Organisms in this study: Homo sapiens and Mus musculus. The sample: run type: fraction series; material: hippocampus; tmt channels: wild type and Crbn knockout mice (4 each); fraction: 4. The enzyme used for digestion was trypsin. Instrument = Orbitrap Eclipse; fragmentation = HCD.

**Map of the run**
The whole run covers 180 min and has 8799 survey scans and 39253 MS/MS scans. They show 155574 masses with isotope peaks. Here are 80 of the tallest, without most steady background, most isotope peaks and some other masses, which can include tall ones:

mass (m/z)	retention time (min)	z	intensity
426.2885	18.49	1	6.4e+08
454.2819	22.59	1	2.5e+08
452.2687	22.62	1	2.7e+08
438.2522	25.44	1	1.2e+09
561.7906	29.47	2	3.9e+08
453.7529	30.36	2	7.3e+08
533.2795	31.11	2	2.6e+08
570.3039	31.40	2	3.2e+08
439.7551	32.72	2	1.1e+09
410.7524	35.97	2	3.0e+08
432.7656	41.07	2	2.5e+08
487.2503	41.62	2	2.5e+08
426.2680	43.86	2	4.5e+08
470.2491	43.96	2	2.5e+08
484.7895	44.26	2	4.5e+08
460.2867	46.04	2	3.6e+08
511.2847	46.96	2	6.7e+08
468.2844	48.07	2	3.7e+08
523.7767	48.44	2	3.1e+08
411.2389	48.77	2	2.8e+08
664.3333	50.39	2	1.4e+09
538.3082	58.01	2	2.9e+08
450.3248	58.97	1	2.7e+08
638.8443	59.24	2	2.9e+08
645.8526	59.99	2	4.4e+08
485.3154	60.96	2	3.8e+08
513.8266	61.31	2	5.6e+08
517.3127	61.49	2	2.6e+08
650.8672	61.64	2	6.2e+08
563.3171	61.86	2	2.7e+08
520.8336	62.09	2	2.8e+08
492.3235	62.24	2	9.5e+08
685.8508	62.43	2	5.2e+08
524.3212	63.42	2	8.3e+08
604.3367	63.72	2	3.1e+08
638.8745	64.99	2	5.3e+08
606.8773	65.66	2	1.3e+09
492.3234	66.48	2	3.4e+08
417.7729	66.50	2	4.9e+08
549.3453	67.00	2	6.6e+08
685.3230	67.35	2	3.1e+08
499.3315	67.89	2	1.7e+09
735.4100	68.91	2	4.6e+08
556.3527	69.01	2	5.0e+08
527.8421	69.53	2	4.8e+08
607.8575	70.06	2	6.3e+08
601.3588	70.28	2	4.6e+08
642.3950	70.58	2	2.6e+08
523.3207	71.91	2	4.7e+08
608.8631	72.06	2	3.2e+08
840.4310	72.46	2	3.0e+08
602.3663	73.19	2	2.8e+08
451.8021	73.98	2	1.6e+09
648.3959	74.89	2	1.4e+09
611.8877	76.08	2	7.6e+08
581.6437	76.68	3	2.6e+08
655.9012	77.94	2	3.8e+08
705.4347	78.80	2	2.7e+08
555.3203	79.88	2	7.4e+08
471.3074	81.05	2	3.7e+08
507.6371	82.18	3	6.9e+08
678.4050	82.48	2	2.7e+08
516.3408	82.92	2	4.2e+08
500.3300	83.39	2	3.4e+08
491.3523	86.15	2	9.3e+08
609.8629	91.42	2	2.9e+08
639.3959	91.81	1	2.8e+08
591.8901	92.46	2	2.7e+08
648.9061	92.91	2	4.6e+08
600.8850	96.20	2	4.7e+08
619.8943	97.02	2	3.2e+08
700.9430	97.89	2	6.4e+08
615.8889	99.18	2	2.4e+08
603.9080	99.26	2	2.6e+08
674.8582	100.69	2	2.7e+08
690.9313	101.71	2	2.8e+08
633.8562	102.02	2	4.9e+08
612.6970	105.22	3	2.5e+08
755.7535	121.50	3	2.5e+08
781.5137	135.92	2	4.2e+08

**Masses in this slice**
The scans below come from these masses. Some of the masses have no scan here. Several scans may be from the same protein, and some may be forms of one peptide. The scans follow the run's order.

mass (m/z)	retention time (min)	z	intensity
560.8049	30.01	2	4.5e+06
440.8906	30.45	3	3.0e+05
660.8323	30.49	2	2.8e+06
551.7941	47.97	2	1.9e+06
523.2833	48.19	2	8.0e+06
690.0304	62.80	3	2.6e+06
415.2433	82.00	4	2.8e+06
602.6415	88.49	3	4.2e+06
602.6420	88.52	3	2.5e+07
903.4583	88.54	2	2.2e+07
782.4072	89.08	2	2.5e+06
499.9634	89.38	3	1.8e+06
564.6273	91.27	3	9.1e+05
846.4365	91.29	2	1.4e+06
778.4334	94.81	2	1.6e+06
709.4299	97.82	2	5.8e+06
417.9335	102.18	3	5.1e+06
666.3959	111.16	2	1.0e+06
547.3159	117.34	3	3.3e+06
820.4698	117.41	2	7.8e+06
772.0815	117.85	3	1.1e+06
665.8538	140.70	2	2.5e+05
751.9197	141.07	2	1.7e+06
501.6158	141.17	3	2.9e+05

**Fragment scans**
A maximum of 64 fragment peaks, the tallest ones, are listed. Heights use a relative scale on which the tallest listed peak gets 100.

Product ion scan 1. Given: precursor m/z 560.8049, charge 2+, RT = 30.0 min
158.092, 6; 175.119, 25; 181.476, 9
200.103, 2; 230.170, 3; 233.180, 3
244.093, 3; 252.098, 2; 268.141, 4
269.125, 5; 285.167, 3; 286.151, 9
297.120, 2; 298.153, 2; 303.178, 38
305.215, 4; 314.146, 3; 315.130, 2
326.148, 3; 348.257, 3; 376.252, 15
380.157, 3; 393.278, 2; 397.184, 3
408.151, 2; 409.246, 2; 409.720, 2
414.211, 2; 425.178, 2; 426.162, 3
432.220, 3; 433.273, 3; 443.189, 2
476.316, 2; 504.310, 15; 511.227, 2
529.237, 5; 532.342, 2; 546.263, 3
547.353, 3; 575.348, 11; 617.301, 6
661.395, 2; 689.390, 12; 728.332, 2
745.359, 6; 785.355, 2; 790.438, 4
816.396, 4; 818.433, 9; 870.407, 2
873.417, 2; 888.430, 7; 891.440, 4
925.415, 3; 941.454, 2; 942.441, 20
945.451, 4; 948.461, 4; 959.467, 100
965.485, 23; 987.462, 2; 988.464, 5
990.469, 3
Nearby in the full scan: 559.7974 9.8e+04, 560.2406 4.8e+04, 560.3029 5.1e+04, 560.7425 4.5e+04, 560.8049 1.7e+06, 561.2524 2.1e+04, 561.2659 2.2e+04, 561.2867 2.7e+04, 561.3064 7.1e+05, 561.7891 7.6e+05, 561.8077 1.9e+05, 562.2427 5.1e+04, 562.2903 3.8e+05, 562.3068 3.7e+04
Annotation: 175.12 [y1 +R]; 303.18 [y2 +Q]; 432.22 [y3 +E]; 546.26 [y4 +N]; 617.30 [y5 +A]; 745.36 [y6 +Q]; 376.25 [b1 +[TMTpro]-A]; 504.31 [b2 +Q]; 575.35 [b3 +A]; 689.39 [b4 +N]; 818.43 [b5 +E]; 158.09 [y1-NH3]; 285.17 [y2-H2O]; 286.15 [y2-NH3]; 414.21 [y3-H2O]; 529.24 [y4-NH3]; 728.33 [y6-NH3]; 348.26 [a1]; 476.32 [a2]; 547.35 [a3]; 661.40 [a4]; 790.44 [a5]; 297.12 [int ANE-H2O]; 314.15 [int QAN]; 315.13 [int ANE]; 443.19 [int QANE]; 305.22 [whole tag]
Top hit: [TMTpro]-AQANEQR, secure, 99%
Protein: Huntingtin-interacting protein 1 (Hip1, Q8VD75)

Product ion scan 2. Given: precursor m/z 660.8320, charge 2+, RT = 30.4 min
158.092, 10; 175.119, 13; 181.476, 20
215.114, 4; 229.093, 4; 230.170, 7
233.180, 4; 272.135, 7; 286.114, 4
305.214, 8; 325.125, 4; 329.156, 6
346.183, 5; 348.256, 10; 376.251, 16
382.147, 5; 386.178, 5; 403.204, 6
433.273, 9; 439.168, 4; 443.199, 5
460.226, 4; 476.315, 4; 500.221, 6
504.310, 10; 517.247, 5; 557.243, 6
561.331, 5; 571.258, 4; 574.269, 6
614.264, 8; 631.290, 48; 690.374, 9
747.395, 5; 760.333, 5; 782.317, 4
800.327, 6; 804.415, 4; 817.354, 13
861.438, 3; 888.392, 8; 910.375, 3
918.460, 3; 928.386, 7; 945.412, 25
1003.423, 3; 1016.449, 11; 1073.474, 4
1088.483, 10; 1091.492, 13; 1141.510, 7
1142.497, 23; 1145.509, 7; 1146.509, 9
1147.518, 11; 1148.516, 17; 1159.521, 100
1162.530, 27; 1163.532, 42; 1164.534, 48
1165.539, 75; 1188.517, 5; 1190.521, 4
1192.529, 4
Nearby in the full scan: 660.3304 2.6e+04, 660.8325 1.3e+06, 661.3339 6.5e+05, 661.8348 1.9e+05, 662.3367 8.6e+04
Annotation: 175.12 [y1 +R]; 346.18 [y4 +GGG]; 403.20 [y5 +G]; 460.23 [y6 +G]; 517.25 [y7 +G]; 574.27 [y8 +G]; 631.29 [y9 +G]; 760.33 [y10 +E]; 817.35 [y11 +G]; 888.39 [y12 +A]; 945.41 [y13 +G]; 376.25 [b1 +[TMTpro]-A]; 433.27 [b2 +G]; 504.31 [b3 +A]; 561.33 [b4 +G]; 690.37 [b5 +E]; 747.40 [b6 +G]; 804.42 [b7 +G]; 861.44 [b8 +G]; 918.46 [b9 +G]; 158.09 [y1-NH3]; 215.11 [y2-NH3]; 272.14 [y3-NH3]; 329.16 [y4-NH3]; 386.18 [y5-NH3]; 443.20 [y6-NH3]; 500.22 [y7-NH3]; 557.24 [y8-NH3]; 614.26 [y9-NH3]; 800.33 [y11-NH3]; 928.39 [y13-NH3]; 348.26 [a1]; 476.32 [a3]; 229.09 [int GGGG]; 305.21 [whole tag]
Top hit: [TMTpro]-AGAGEGGGGGGGGR, secure, 99%
Protein: Inactive phospholipase C-like protein 2 (Plcl2, Q8K394)

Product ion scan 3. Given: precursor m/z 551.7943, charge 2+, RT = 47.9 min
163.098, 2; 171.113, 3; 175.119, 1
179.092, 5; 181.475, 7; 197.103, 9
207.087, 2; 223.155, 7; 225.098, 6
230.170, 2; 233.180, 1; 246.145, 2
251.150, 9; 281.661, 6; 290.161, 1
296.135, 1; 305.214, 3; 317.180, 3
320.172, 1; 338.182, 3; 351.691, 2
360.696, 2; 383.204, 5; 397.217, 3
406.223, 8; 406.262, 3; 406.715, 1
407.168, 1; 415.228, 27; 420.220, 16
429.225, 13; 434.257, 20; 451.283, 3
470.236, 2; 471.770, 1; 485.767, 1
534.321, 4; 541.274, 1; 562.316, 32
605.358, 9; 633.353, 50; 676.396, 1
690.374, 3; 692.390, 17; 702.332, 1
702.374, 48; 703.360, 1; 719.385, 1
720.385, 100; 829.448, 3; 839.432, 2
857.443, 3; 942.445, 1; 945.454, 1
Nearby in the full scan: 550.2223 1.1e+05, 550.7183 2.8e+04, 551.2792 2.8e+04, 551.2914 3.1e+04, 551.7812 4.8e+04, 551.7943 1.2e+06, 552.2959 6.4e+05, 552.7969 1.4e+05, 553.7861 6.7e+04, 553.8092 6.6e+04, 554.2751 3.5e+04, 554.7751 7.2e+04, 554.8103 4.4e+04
Annotation: 246.15 [y3 +LGG]; 383.20 [y4 +H]; 470.24 [y5 +S]; 541.27 [y6 +A]; 434.26 [b1 +[TMTpro]-E]; 562.32 [b2 +Q]; 633.35 [b3 +A]; 720.39 [b4 +S]; 857.44 [b5 +H]; 429.23 [b5++]; 485.77 [b6++ +L]; 702.37 [b4-H2O]; 703.36 [b4-NH3]; 839.43 [b5-H2O]; 420.22 [b5-H2O++]; 406.26 [a1]; 534.32 [a2]; 605.36 [a3]; 692.39 [a4]; 829.45 [a5]; 171.11 [int LG]; 197.10 [int SH-CO]; 207.09 [int SH-H2O]; 223.16 [int HL-CO]; 225.10 [int SH]; 251.15 [int HL]; 296.14 [int ASH]; 320.17 [int SHL-H2O]; 338.18 [int SHL]; 305.21 [whole tag]
Top hit: [TMTpro]-EQASHLGG, secure, 99%
Protein: Beta-synuclein (Sncb, Q91ZZ3)

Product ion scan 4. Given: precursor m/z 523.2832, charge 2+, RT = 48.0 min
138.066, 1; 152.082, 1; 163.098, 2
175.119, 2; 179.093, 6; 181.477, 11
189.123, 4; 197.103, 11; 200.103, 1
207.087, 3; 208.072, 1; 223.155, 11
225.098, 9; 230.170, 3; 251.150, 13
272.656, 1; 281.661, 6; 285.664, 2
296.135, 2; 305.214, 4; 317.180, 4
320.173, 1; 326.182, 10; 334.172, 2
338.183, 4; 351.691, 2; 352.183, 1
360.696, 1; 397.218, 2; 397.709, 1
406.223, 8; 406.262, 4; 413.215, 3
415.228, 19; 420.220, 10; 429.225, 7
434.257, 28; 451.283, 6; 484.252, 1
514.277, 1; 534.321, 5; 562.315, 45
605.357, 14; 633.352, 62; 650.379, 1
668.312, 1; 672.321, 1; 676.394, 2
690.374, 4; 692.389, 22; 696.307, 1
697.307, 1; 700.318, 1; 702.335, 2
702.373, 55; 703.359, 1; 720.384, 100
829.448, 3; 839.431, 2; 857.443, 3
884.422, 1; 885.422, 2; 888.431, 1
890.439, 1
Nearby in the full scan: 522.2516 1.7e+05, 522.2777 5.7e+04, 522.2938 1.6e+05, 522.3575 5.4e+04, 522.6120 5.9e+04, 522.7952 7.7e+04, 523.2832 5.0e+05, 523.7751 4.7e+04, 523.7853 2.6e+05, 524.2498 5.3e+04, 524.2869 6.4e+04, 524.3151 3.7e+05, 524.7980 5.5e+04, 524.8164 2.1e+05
Compared with scan 3, the neutral mass is about 57.02 Da lighter. Recurring here: scan 3's b1, b2, b3, b4, b5 and b5++. Shifted by that mass: that scan's y3 to 189.12 (y2 here), y4 to 326.18 (y3 here), y5 to 413.22 (y4 here), y6 to 484.25 (y5 here).
Annotation: 189.12 [y2 +LG]; 326.18 [y3 +H]; 413.22 [y4 +S]; 484.25 [y5 +A]; 434.26 [b1 +[TMTpro]-E]; 562.32 [b2 +Q]; 633.35 [b3 +A]; 720.38 [b4 +S]; 857.44 [b5 +H]; 429.23 [b5++]; 702.37 [b4-H2O]; 703.36 [b4-NH3]; 839.43 [b5-H2O]; 420.22 [b5-H2O++]; 406.26 [a1]; 534.32 [a2]; 605.36 [a3]; 692.39 [a4]; 829.45 [a5]; 514.28 [p-H2O++]; 197.10 [int SH-CO]; 200.10 [int QA]; 207.09 [int SH-H2O]; 223.16 [int HL-CO]; 225.10 [int SH]; 251.15 [int HL]; 296.14 [int ASH]; 320.17 [int SHL-H2O]; 338.18 [int SHL]; 305.21 [whole tag]
Top hit: [TMTpro]-EQASHLG, probable, 95%
Protein: Beta-synuclein (Sncb, Q91ZZ3)

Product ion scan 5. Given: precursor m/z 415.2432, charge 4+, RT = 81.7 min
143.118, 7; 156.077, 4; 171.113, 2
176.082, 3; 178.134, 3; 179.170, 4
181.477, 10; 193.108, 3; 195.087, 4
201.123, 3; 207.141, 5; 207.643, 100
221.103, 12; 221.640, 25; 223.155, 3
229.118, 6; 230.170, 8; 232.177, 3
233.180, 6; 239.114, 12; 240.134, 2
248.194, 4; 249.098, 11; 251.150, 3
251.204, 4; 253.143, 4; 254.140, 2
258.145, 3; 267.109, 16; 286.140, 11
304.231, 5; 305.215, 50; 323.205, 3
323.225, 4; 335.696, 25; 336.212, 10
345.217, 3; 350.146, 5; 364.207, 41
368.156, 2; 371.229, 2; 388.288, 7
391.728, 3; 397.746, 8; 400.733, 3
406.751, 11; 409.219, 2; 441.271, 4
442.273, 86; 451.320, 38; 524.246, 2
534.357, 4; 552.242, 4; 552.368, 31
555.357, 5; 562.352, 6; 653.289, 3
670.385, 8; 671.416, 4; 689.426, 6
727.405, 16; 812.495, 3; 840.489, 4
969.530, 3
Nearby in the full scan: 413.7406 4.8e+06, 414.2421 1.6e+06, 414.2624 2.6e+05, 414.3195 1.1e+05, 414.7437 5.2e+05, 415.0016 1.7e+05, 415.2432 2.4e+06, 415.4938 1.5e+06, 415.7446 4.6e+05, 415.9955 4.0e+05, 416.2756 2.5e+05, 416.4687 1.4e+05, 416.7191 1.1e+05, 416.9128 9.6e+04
Annotation: 451.32 [y1 +K[TMTpro]]; 552.37 [y2 +T]; 689.43 [y3 +H]; 345.22 [y3++]; 442.27 [b1 +[TMTpro]-H]; 221.64 [b1++]; 555.36 [b2 +L]; 670.39 [b3 +D]; 335.70 [b3++]; 727.41 [b4 +G]; 364.21 [b4++]; 840.49 [b5 +I]; 969.53 [b6 +E]; 534.36 [y2-H2O]; 671.42 [y3-H2O]; 336.21 [y3-H2O++]; 400.73 [y4-H2O++]; 812.50 [a5]; 143.12 [int GI-CO]; 171.11 [int GI]; 201.12 [int LD-CO]; 221.10 [int HT-H2O]; 229.12 [int LD]; 239.11 [int HT]; 249.10 [int EH-H2O]; 267.11 [int EH]; 286.14 [int LDG]; 350.15 [int EHT-H2O]; 368.16 [int EHT]; 305.22 [whole tag]
Top hit: [TMTpro]-HLDGIEHTK[TMTpro], secure, 99%
Protein: PALM2-AKAP2 fusion protein (Pakap, O54931)

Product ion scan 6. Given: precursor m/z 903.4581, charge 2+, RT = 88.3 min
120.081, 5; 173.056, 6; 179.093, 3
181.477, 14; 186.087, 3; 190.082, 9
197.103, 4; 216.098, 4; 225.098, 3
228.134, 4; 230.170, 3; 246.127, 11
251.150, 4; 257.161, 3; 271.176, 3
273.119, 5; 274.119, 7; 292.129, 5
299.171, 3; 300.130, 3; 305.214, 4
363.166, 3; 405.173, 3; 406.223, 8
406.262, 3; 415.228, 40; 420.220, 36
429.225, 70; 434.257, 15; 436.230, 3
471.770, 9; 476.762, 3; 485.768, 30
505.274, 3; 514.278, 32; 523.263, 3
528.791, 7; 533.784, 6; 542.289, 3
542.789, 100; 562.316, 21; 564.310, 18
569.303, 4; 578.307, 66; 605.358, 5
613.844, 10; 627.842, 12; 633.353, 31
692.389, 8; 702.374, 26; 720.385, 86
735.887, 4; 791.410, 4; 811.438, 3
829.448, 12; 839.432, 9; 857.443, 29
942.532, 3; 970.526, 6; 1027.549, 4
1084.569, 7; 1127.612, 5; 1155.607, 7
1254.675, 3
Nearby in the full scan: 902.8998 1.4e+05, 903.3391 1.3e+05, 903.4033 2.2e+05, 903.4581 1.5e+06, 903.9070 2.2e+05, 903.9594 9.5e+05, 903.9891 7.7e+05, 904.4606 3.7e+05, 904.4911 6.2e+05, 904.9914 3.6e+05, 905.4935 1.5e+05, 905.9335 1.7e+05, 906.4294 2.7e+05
Relative to scan 3, this peptide measures about 703.33 Da heavier. Shared peaks include that scan's b1, b2, b3, b4 and b5.
Annotation: 190.08 [y2 +GN]; 405.17 [y5 +SGA]; 434.26 [b1 +[TMTpro]-E]; 562.32 [b2 +Q]; 633.35 [b3 +A]; 720.39 [b4 +S]; 857.44 [b5 +H]; 970.53 [b6 +L]; 1027.55 [b7 +G]; 1084.57 [b8 +G]; 542.79 [b8++]; 1155.61 [b9 +A]; 578.31 [b9++]; 1254.68 [b10 +V]; 627.84 [b10++]; 173.06 [y2-NH3]; 300.13 [y4-H2O]; 702.37 [b4-H2O]; 839.43 [b5-H2O]; 533.78 [b8-H2O++]; 569.30 [b9-H2O++]; 735.89 [b12-H2O++]; 406.26 [a1]; 605.36 [a3]; 692.39 [a4]; 829.45 [a5]; 942.53 [a6]; 1127.61 [a9]; 186.09 [int GGA]; 197.10 [int SH-CO]; 216.10 [int SGA]; 225.10 [int SH]; 228.13 [int LGG]; 251.15 [int HL]; 273.12 [int SGAG]; 274.12 [int FSG-H2O]; 292.13 [int FSG]; 299.17 [int LGGA]; 363.17 [int FSGA]; 120.08 [F immonium]; 305.21 [whole tag]
Top hit: [TMTpro]-EQASHLGGAVFSGAGN, secure, 99%
Protein: Beta-synuclein (Sncb, Q91ZZ3)

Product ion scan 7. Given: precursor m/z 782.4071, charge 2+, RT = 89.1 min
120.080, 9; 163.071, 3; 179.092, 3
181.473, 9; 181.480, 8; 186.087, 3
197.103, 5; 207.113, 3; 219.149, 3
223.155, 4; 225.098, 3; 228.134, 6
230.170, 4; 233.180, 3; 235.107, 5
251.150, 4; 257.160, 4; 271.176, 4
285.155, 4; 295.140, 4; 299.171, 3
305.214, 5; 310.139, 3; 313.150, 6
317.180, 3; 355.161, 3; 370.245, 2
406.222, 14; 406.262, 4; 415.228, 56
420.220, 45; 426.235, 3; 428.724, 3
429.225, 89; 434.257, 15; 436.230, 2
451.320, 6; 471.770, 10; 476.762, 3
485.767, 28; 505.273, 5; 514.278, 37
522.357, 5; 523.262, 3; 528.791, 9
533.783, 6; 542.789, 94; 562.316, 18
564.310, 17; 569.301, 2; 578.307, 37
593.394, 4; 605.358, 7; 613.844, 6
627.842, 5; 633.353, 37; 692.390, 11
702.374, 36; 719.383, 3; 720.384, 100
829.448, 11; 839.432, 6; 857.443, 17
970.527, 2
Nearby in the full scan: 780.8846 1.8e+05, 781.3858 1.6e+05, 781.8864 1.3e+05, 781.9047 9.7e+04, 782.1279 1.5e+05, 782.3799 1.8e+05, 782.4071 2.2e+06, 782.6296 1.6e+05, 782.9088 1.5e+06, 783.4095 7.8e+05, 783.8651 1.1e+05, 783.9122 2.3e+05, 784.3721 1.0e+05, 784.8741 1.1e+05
Against scan 6, the neutral mass is about 242.10 Da lighter. Recurring here: that scan's b2, b3, b4, b5, b6, b8++, b9++ and b10++. Moved by the same mass: that scan's y5 to 163.07 (y2 here).
Annotation: 163.07 [y2 +SG]; 310.14 [y3 +F]; 434.26 [b1 +[TMTpro]-E]; 562.32 [b2 +Q]; 633.35 [b3 +A]; 720.38 [b4 +S]; 857.44 [b5 +H]; 970.53 [b6 +L]; 485.77 [b6++]; 514.28 [b7++ +G]; 542.79 [b8++ +G]; 578.31 [b9++ +A]; 627.84 [b10++ +V]; 702.37 [b4-H2O]; 839.43 [b5-H2O]; 476.76 [b6-H2O++]; 505.27 [b7-H2O++]; 533.78 [b8-H2O++]; 569.30 [b9-H2O++]; 406.26 [a1]; 605.36 [a3]; 692.39 [a4]; 829.45 [a5]; 186.09 [int GGA]; 197.10 [int SH-CO]; 207.11 [int FS-CO]; 223.16 [int HL-CO]; 225.10 [int SH]; 228.13 [int LGG]; 235.11 [int FS]; 251.15 [int HL]; 285.16 [int GGAV]; 299.17 [int LGGA]; 120.08 [F immonium]; 305.21 [whole tag]
Top hit: [TMTpro]-EQASHLGGAVFSG, secure, 99%
Protein: Beta-synuclein (Sncb, Q91ZZ3)

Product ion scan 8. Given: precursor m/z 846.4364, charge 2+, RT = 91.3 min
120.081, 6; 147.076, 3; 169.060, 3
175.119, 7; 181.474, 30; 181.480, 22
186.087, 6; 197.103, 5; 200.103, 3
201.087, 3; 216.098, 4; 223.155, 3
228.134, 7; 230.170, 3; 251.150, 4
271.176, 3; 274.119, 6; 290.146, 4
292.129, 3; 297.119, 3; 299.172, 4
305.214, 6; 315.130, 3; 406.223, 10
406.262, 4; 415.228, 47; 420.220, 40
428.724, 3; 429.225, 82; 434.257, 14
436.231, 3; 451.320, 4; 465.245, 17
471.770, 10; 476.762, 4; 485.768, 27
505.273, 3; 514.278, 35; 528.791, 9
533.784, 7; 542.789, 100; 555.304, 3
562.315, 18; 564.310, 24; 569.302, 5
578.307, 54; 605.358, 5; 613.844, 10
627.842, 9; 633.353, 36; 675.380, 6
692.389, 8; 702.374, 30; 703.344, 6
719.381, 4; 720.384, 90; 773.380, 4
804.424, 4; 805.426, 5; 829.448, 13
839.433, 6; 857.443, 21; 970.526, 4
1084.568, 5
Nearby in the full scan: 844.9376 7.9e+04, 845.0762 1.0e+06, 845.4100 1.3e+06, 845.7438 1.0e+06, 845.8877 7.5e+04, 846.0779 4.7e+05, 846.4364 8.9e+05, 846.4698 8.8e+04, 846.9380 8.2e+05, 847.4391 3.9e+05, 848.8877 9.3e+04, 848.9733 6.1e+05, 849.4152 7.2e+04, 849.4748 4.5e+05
Relative to scan 6, this peptide measures about 114.04 Da lighter. Recurring here: scan 6's b3, b4, b5, b6, b8, b8++, b9++ and b10++.
Annotation: 147.08 [y2 +AG]; 434.26 [b1 +[TMTpro]-E]; 562.32 [b2 +Q]; 633.35 [b3 +A]; 720.38 [b4 +S]; 857.44 [b5 +H]; 970.53 [b6 +L]; 514.28 [b7++ +G]; 1084.57 [b8 +G]; 542.79 [b8++]; 578.31 [b9++ +A]; 627.84 [b10++ +V]; 186.09 [y3-H2O]; 702.37 [b4-H2O]; 839.43 [b5-H2O]; 505.27 [b7-H2O++]; 533.78 [b8-H2O++]; 569.30 [b9-H2O++]; 406.26 [a1]; 605.36 [a3]; 692.39 [a4]; 829.45 [a5]; 200.10 [int QA]; 216.10 [int SGA]; 223.16 [int HL-CO]; 228.13 [int LGG]; 251.15 [int HL]; 274.12 [int FSG-H2O]; 292.13 [int FSG]; 299.17 [int LGGA]; 120.08 [F immonium]; 305.21 [whole tag]
Top hit: [TMTpro]-EQASHLGGAVFSGAG, secure, 99%
Protein: Beta-synuclein (Sncb, Q91ZZ3)

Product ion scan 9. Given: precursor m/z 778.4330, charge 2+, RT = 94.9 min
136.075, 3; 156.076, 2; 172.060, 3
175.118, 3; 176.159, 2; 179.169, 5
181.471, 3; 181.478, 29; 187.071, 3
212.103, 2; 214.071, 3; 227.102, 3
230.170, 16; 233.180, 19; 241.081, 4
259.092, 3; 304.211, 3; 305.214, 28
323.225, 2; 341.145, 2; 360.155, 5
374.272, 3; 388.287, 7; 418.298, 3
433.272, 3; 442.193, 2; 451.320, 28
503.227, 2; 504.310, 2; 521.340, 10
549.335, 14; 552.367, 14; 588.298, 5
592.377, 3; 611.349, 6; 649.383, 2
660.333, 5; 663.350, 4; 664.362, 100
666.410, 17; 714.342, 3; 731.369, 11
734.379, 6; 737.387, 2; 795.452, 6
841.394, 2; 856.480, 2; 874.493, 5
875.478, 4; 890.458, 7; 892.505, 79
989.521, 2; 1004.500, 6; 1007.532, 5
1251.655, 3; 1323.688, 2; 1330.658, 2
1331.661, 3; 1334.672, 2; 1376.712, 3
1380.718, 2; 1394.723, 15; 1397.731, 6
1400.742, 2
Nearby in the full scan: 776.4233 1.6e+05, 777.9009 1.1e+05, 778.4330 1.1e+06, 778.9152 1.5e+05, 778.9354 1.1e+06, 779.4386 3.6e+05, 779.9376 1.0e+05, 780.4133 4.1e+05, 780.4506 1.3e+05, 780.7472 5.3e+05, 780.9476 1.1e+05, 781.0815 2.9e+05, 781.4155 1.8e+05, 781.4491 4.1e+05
Annotation: 451.32 [y1 +K[TMTpro]]; 552.37 [y2 +T]; 666.41 [y3 +N]; 795.45 [y4 +E]; 892.51 [y5 +P]; 1007.53 [y6 +D]; 549.34 [b2 +[TMTpro]-PF]; 664.36 [b3 +D]; 890.46 [b5 +PE]; 1004.50 [b6 +N]; 649.38 [y3-NH3]; 874.49 [y5-H2O]; 875.48 [y5-NH3]; 989.52 [y6-H2O]; 374.27 [a1]; 521.34 [a2]; 227.10 [int PE]; 341.15 [int PEN]; 360.16 [int FDP]; 442.19 [int PENT]; 305.21 [whole tag]
Top hit: [TMTpro]-PFDPENTK[TMTpro], secure, 99%
Protein: Alpha-1-antitrypsin 1-5 (Serpina1e, Q00898)

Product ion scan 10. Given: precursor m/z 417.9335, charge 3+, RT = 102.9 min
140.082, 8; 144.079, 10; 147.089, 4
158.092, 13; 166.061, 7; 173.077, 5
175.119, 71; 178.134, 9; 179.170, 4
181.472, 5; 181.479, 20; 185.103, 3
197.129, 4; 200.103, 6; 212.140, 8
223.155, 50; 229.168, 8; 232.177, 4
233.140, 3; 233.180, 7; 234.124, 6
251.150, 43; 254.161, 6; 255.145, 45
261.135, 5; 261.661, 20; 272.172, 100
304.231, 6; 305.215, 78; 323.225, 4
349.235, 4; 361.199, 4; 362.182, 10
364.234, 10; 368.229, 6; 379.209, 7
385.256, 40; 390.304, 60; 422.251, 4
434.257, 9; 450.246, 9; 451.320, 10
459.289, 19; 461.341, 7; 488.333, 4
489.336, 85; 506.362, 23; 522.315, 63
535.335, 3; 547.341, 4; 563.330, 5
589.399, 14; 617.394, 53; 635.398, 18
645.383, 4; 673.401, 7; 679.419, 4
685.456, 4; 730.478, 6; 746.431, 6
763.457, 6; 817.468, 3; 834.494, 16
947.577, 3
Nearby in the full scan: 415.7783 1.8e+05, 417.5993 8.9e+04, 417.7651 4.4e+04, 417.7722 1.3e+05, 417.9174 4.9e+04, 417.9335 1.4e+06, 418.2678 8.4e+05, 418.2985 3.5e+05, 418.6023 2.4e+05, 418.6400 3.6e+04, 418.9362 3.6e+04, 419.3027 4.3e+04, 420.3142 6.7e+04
Annotation: 175.12 [y1 +R]; 272.17 [y2 +P]; 385.26 [y3 +I]; 522.32 [y4 +H]; 261.66 [y4++]; 635.40 [y5 +I]; 763.46 [y6 +Q]; 834.49 [y7 +A]; 489.34 [b2 +[TMTpro]-LA]; 617.39 [b3 +Q]; 730.48 [b4 +I]; 158.09 [y1-NH3]; 254.16 [y2-H2O]; 255.15 [y2-NH3]; 368.23 [y3-NH3]; 746.43 [y6-NH3]; 817.47 [y7-NH3]; 390.30 [a1]; 461.34 [a2]; 589.40 [a3]; 200.10 [int AQ]; 223.16 [int IH-CO]; 251.15 [int IH]; 364.23 [int IHI]; 379.21 [int QIH]; 450.25 [int AQIH]; 305.22 [whole tag]
Top hit: [TMTpro]-LAQIHIPR, secure, 99%
Protein: Alpha-1-antitrypsin 1-5 (Serpina1e, Q00898)

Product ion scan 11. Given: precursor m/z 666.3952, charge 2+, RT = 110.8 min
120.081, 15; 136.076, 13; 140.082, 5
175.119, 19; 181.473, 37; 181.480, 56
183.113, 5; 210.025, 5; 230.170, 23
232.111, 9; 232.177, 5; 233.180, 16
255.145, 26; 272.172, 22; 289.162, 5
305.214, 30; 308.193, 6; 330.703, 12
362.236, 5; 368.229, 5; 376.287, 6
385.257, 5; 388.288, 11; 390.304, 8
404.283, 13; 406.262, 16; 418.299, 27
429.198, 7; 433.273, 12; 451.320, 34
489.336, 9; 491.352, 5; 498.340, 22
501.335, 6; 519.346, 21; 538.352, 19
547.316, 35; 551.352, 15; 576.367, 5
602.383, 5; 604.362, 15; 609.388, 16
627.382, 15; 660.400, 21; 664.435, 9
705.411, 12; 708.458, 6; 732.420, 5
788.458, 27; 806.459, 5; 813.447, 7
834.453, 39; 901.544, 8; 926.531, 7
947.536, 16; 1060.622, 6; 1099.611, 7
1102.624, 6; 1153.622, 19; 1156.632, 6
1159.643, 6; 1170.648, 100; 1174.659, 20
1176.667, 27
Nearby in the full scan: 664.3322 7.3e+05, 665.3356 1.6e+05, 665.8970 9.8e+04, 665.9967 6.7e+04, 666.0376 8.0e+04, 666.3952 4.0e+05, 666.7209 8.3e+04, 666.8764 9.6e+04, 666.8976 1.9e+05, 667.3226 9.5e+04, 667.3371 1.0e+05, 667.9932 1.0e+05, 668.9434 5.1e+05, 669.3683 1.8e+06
Annotation: 175.12 [y1 +R]; 272.17 [y2 +P]; 385.26 [y3 +L]; 498.34 [y4 +L]; 627.38 [y5 +E]; 813.45 [y7 +GE]; 926.53 [y8 +L]; 406.26 [b1 +[TMTpro]-T]; 519.35 [b2 +L]; 576.37 [b3 +G]; 705.41 [b4 +E]; 834.45 [b5 +E]; 947.54 [b6 +L]; 1060.62 [b7 +L]; 255.15 [y2-NH3]; 368.23 [y3-NH3]; 501.34 [b2-H2O]; 491.35 [a2]; 806.46 [a5]; 429.20 [int LGEE]; 305.21 [whole tag]
Top hit: [TMTpro]-TLGEELLPR, secure, 99%
Protein: Huntingtin-interacting protein 1 (Hip1, Q8VD75)

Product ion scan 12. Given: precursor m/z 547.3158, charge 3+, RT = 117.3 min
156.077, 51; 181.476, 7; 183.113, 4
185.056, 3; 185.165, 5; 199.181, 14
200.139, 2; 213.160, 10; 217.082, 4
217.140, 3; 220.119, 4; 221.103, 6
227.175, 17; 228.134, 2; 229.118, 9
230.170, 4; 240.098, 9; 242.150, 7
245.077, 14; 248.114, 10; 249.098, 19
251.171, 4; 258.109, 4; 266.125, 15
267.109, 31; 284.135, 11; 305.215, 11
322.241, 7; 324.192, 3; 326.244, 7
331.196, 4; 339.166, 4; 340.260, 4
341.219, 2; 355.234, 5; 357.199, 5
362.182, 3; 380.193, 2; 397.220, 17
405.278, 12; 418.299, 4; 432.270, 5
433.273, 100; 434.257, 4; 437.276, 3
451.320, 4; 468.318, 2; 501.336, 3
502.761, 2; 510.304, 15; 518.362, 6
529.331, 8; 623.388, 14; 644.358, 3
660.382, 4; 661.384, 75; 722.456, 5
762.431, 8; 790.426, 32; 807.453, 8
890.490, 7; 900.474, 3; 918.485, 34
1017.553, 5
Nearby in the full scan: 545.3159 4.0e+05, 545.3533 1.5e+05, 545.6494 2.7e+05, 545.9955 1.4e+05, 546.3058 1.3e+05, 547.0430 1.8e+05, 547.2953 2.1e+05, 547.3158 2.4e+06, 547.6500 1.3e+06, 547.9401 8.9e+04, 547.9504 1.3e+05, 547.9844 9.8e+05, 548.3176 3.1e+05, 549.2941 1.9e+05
Annotation: 156.08 [y1 +H]; 284.14 [y2 +Q]; 397.22 [y3 +L]; 510.30 [y4 +L]; 623.39 [y5 +L]; 722.46 [y6 +V]; 433.27 [b1 +[TMTpro]-Q]; 661.38 [b3 +LD]; 790.43 [b4 +E]; 918.49 [b5 +Q]; 1017.55 [b6 +V]; 266.13 [y2-H2O]; 267.11 [y2-NH3]; 380.19 [y3-NH3]; 529.33 [b2-NH3]; 644.36 [b3-NH3]; 900.47 [b5-H2O]; 405.28 [a1]; 518.36 [a2]; 762.43 [a4]; 890.49 [a5]; 185.17 [int VL-CO]; 199.18 [int LL-CO]; 200.14 [int QV-CO]; 213.16 [int VL]; 217.08 [int DE-CO]; 227.18 [int LL]; 228.13 [int QV]; 229.12 [int LD]; 240.10 [int EQ-H2O]; 242.15 [int LQ]; 245.08 [int DE]; 258.11 [int EQ]; 326.24 [int VLL]; 340.26 [int LLL]; 341.22 [int QVL]; 355.23 [int LLQ]; 468.32 [int LLLQ]; 305.22 [whole tag]
Top hit: [TMTpro]-QLDEQVLLLQH, secure, 99%
Protein: PALM2-AKAP2 fusion protein (Pakap, O54931)

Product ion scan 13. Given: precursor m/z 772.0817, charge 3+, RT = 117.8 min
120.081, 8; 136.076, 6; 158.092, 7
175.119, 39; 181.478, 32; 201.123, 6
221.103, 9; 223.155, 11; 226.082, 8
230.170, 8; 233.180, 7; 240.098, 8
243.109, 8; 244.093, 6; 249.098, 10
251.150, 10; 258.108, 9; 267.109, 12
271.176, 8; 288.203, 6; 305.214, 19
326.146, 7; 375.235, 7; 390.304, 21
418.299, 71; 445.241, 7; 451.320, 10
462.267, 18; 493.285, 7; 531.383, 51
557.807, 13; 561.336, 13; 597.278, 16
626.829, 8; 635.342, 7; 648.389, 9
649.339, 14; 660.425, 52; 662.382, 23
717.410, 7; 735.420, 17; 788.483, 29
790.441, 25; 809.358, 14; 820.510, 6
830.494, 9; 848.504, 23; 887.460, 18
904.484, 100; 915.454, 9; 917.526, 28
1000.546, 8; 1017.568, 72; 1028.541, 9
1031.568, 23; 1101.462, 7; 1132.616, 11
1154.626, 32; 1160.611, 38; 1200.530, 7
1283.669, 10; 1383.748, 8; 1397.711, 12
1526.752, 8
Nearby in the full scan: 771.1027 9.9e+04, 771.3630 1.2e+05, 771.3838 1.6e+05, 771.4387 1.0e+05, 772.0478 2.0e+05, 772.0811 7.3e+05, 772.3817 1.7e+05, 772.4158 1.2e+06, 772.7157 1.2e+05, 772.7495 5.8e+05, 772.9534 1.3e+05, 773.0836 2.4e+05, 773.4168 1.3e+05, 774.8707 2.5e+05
Annotation: 175.12 [y1 +R]; 288.20 [y2 +L]; 375.24 [y3 +S]; 462.27 [y4 +S]; 561.34 [y5 +V]; 662.38 [y6 +T]; 790.44 [y7 +Q]; 904.48 [y8 +N]; 1017.57 [y9 +L]; 1154.63 [y10 +H]; 1283.67 [y11 +E]; 1397.71 [y12 +N]; 1526.75 [y13 +E]; 418.30 [b1 +[TMTpro]-I]; 531.38 [b2 +L]; 660.43 [b3 +E]; 788.48 [b4 +Q]; 917.53 [b5 +E]; 1031.57 [b6 +N]; 1160.61 [b7 +E]; 649.34 [b8++ +H]; 158.09 [y1-NH3]; 271.18 [y2-NH3]; 445.24 [y4-NH3]; 887.46 [y8-NH3]; 1000.55 [y9-NH3]; 390.30 [a1]; 1132.62 [a7]; 201.12 [int TV]; 223.16 [int HL-CO]; 226.08 [int EN-H2O]; 240.10 [int EQ-H2O]; 243.11 [int NQ]; 244.09 [int EN]; 249.10 [int EH-H2O]; 251.15 [int HL]; 258.11 [int EQ]; 267.11 [int EH]; 305.21 [whole tag]
Top hit: [TMTpro]-ILEQENEHLNQTVSSLR, secure, 99%
Protein: Girdin (Ccdc88a, Q5SNZ0)

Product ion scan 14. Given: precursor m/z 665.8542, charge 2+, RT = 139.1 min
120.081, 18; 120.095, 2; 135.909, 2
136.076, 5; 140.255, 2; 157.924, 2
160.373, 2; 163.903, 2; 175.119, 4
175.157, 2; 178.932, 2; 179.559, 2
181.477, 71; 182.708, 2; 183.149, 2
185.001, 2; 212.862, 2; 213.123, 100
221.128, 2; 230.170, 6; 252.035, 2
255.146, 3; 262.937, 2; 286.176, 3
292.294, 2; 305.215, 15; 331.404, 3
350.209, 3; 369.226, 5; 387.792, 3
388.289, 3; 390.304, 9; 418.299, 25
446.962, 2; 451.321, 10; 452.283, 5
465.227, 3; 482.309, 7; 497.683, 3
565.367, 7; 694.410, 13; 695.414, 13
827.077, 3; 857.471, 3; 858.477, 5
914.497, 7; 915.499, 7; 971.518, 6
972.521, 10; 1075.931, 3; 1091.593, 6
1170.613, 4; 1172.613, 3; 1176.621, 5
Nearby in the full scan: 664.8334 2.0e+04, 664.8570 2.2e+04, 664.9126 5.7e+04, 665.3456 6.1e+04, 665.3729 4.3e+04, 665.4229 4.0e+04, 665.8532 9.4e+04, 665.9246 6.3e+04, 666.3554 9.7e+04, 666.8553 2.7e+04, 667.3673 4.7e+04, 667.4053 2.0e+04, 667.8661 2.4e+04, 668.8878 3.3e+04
Annotation: 213.12 [y2 +PP]; 418.30 [b1 +[TMTpro]-L]; 565.37 [b2 +F]; 694.41 [b3 +E]; 857.47 [b4 +Y]; 914.50 [b5 +G]; 971.52 [b6 +G]; 390.30 [a1]; 120.08 [F immonium]; 136.08 [Y immonium]; 305.22 [whole tag]; 915.50 [b5 isotope]
Top hit: [TMTpro]-LFEYGGFPP, secure, 99%
Protein: Serine/threonine-protein phosphatase PP1-beta catalytic subunit (Ppp1cb, P62141) (or a close relative)

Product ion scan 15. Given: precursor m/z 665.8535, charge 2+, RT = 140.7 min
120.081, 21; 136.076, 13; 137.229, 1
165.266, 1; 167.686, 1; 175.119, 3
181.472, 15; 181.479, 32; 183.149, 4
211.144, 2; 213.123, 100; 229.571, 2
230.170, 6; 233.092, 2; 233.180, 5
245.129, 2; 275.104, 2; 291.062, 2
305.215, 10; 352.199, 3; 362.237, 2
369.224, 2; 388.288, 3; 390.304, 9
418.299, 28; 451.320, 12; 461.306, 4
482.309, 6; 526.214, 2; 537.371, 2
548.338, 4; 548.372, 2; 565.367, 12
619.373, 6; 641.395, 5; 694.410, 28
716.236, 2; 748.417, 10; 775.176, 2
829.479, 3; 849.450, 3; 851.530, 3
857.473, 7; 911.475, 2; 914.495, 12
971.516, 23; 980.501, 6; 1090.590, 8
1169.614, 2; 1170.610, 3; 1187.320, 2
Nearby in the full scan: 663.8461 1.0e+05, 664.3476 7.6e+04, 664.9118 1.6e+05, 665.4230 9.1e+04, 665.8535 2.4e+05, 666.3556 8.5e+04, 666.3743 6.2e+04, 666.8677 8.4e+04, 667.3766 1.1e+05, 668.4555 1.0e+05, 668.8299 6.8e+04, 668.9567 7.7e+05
The same precursor as scan 14, but 2 min later. Recurring here: scan 14's b1, b2, b3, b4, b5, b6 and y2.
Annotation: 213.12 [y2 +PP]; 418.30 [b1 +[TMTpro]-L]; 565.37 [b2 +F]; 694.41 [b3 +E]; 857.47 [b4 +Y]; 914.50 [b5 +G]; 971.52 [b6 +G]; 390.30 [a1]; 537.37 [a2]; 829.48 [a4]; 245.13 [int FP]; 120.08 [F immonium]; 136.08 [Y immonium]; 305.22 [whole tag]
Top hit: [TMTpro]-LFEYGGFPP, secure, 99%
Protein: Serine/threonine-protein phosphatase PP1-beta catalytic subunit (Ppp1cb, P62141) (or a close relative)

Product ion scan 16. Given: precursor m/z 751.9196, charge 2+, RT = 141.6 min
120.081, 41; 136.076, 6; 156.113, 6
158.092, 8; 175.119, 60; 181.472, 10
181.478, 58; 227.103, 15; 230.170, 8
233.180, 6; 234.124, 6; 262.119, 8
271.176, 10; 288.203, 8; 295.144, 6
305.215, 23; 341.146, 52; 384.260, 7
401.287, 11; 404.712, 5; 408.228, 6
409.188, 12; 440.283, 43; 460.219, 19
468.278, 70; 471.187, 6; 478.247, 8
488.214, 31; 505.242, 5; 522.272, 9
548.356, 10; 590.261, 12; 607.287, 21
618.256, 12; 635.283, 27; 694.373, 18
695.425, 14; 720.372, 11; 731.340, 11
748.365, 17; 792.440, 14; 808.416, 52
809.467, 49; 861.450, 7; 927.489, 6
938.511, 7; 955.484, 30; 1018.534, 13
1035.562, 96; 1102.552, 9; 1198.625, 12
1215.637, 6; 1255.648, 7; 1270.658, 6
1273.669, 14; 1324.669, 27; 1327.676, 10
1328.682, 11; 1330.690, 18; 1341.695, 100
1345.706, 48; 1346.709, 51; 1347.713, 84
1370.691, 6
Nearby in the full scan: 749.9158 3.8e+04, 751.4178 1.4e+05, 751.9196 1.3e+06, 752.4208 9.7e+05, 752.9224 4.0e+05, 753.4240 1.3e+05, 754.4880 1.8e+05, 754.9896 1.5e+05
Annotation: 175.12 [y1 +R]; 288.20 [y2 +L]; 401.29 [y3 +L]; 548.36 [y4 +F]; 695.43 [y5 +F]; 809.47 [y6 +N]; 938.51 [y7 +E]; 1035.56 [y8 +P]; 468.28 [b1 +[TMTpro]-Y]; 694.37 [b3 +PE]; 808.42 [b4 +N]; 955.48 [b5 +F]; 1102.55 [b6 +F]; 1215.64 [b7 +L]; 158.09 [y1-NH3]; 271.18 [y2-NH3]; 384.26 [y3-NH3]; 792.44 [y6-NH3]; 1018.53 [y8-NH3]; 440.28 [a1]; 927.49 [a5]; 227.10 [int PE]; 234.12 [int NF-CO]; 262.12 [int NF]; 295.14 [int FF]; 341.15 [int PEN]; 408.23 [int FFL]; 409.19 [int NFF]; 488.21 [int PENF]; 522.27 [int NFFL]; 635.28 [int PENFF]; 748.37 [int PENFFL]; 120.08 [F immonium]; 136.08 [Y immonium]; 305.22 [whole tag]
Top hit: [TMTpro]-YPENFFLLR, secure, 99%
Protein: Serine/threonine-protein phosphatase PP1-beta catalytic subunit (Ppp1cb, P62141) (or a close relative)

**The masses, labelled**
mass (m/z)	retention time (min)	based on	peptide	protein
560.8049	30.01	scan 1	[TMTpro]-AQANEQR	Hip1
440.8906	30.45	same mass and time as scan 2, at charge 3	[TMTpro]-AGAGEGGGGGGGGR	Plcl2
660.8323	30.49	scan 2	[TMTpro]-AGAGEGGGGGGGGR	Plcl2
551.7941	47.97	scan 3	[TMTpro]-EQASHLGG	Sncb
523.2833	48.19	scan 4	[TMTpro]-EQASHLG	Sncb
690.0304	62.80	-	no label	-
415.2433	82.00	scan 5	[TMTpro]-HLDGIEHTK[TMTpro]	Pakap
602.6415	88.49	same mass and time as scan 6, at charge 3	[TMTpro]-EQASHLGGAVFSGAGN	Sncb
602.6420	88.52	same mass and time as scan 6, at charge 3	[TMTpro]-EQASHLGGAVFSGAGN	Sncb
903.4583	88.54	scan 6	[TMTpro]-EQASHLGGAVFSGAGN	Sncb
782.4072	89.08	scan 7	[TMTpro]-EQASHLGGAVFSG	Sncb
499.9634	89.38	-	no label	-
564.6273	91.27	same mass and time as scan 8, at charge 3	[TMTpro]-EQASHLGGAVFSGAG	Sncb
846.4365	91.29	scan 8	[TMTpro]-EQASHLGGAVFSGAG	Sncb
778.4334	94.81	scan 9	[TMTpro]-PFDPENTK[TMTpro]	Serpina1e
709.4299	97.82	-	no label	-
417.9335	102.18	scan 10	[TMTpro]-LAQIHIPR	Serpina1e
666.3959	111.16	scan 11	[TMTpro]-TLGEELLPR	Hip1
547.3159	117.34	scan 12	[TMTpro]-QLDEQVLLLQH	Pakap
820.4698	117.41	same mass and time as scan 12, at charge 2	[TMTpro]-QLDEQVLLLQH	Pakap
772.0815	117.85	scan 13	[TMTpro]-ILEQENEHLNQTVSSLR	Ccdc88a
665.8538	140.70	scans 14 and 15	[TMTpro]-LFEYGGFPP	Ppp1cb (or a close relative)
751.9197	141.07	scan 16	[TMTpro]-YPENFFLLR	Ppp1cb (or a close relative)
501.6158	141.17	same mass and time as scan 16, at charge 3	[TMTpro]-YPENFFLLR	Ppp1cb (or a close relative)

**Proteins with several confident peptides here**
- Scans 1 and 11: 2 peptides of Huntingtin-interacting protein 1 (Hip1, Q8VD75). These scans cover residues 461-467 and 754-762 of its 1029 residues.
- Scans 3, 4, 6, 7 and 8: 5 peptides of Beta-synuclein (Sncb, Q91ZZ3). These scans cover residues 60-75 of its 133 residues.
- Scans 5 and 12: 2 peptides of PALM2-AKAP2 fusion protein (Pakap, O54931). These scans cover residues 30-40 and 522-530 of its 1089 residues.
- Scans 9 and 10: 2 peptides of Alpha-1-antitrypsin 1-5 (Serpina1e, Q00898). These scans cover residues 215-222 and 301-308 of its 413 residues.
- Scans 14, 15 and 16: 2 peptides of Serine/threonine-protein phosphatase PP1-beta catalytic subunit (Ppp1cb, P62141). These scans cover residues 74-82 and 113-121 of its 327 residues. Each could also come from a close relative.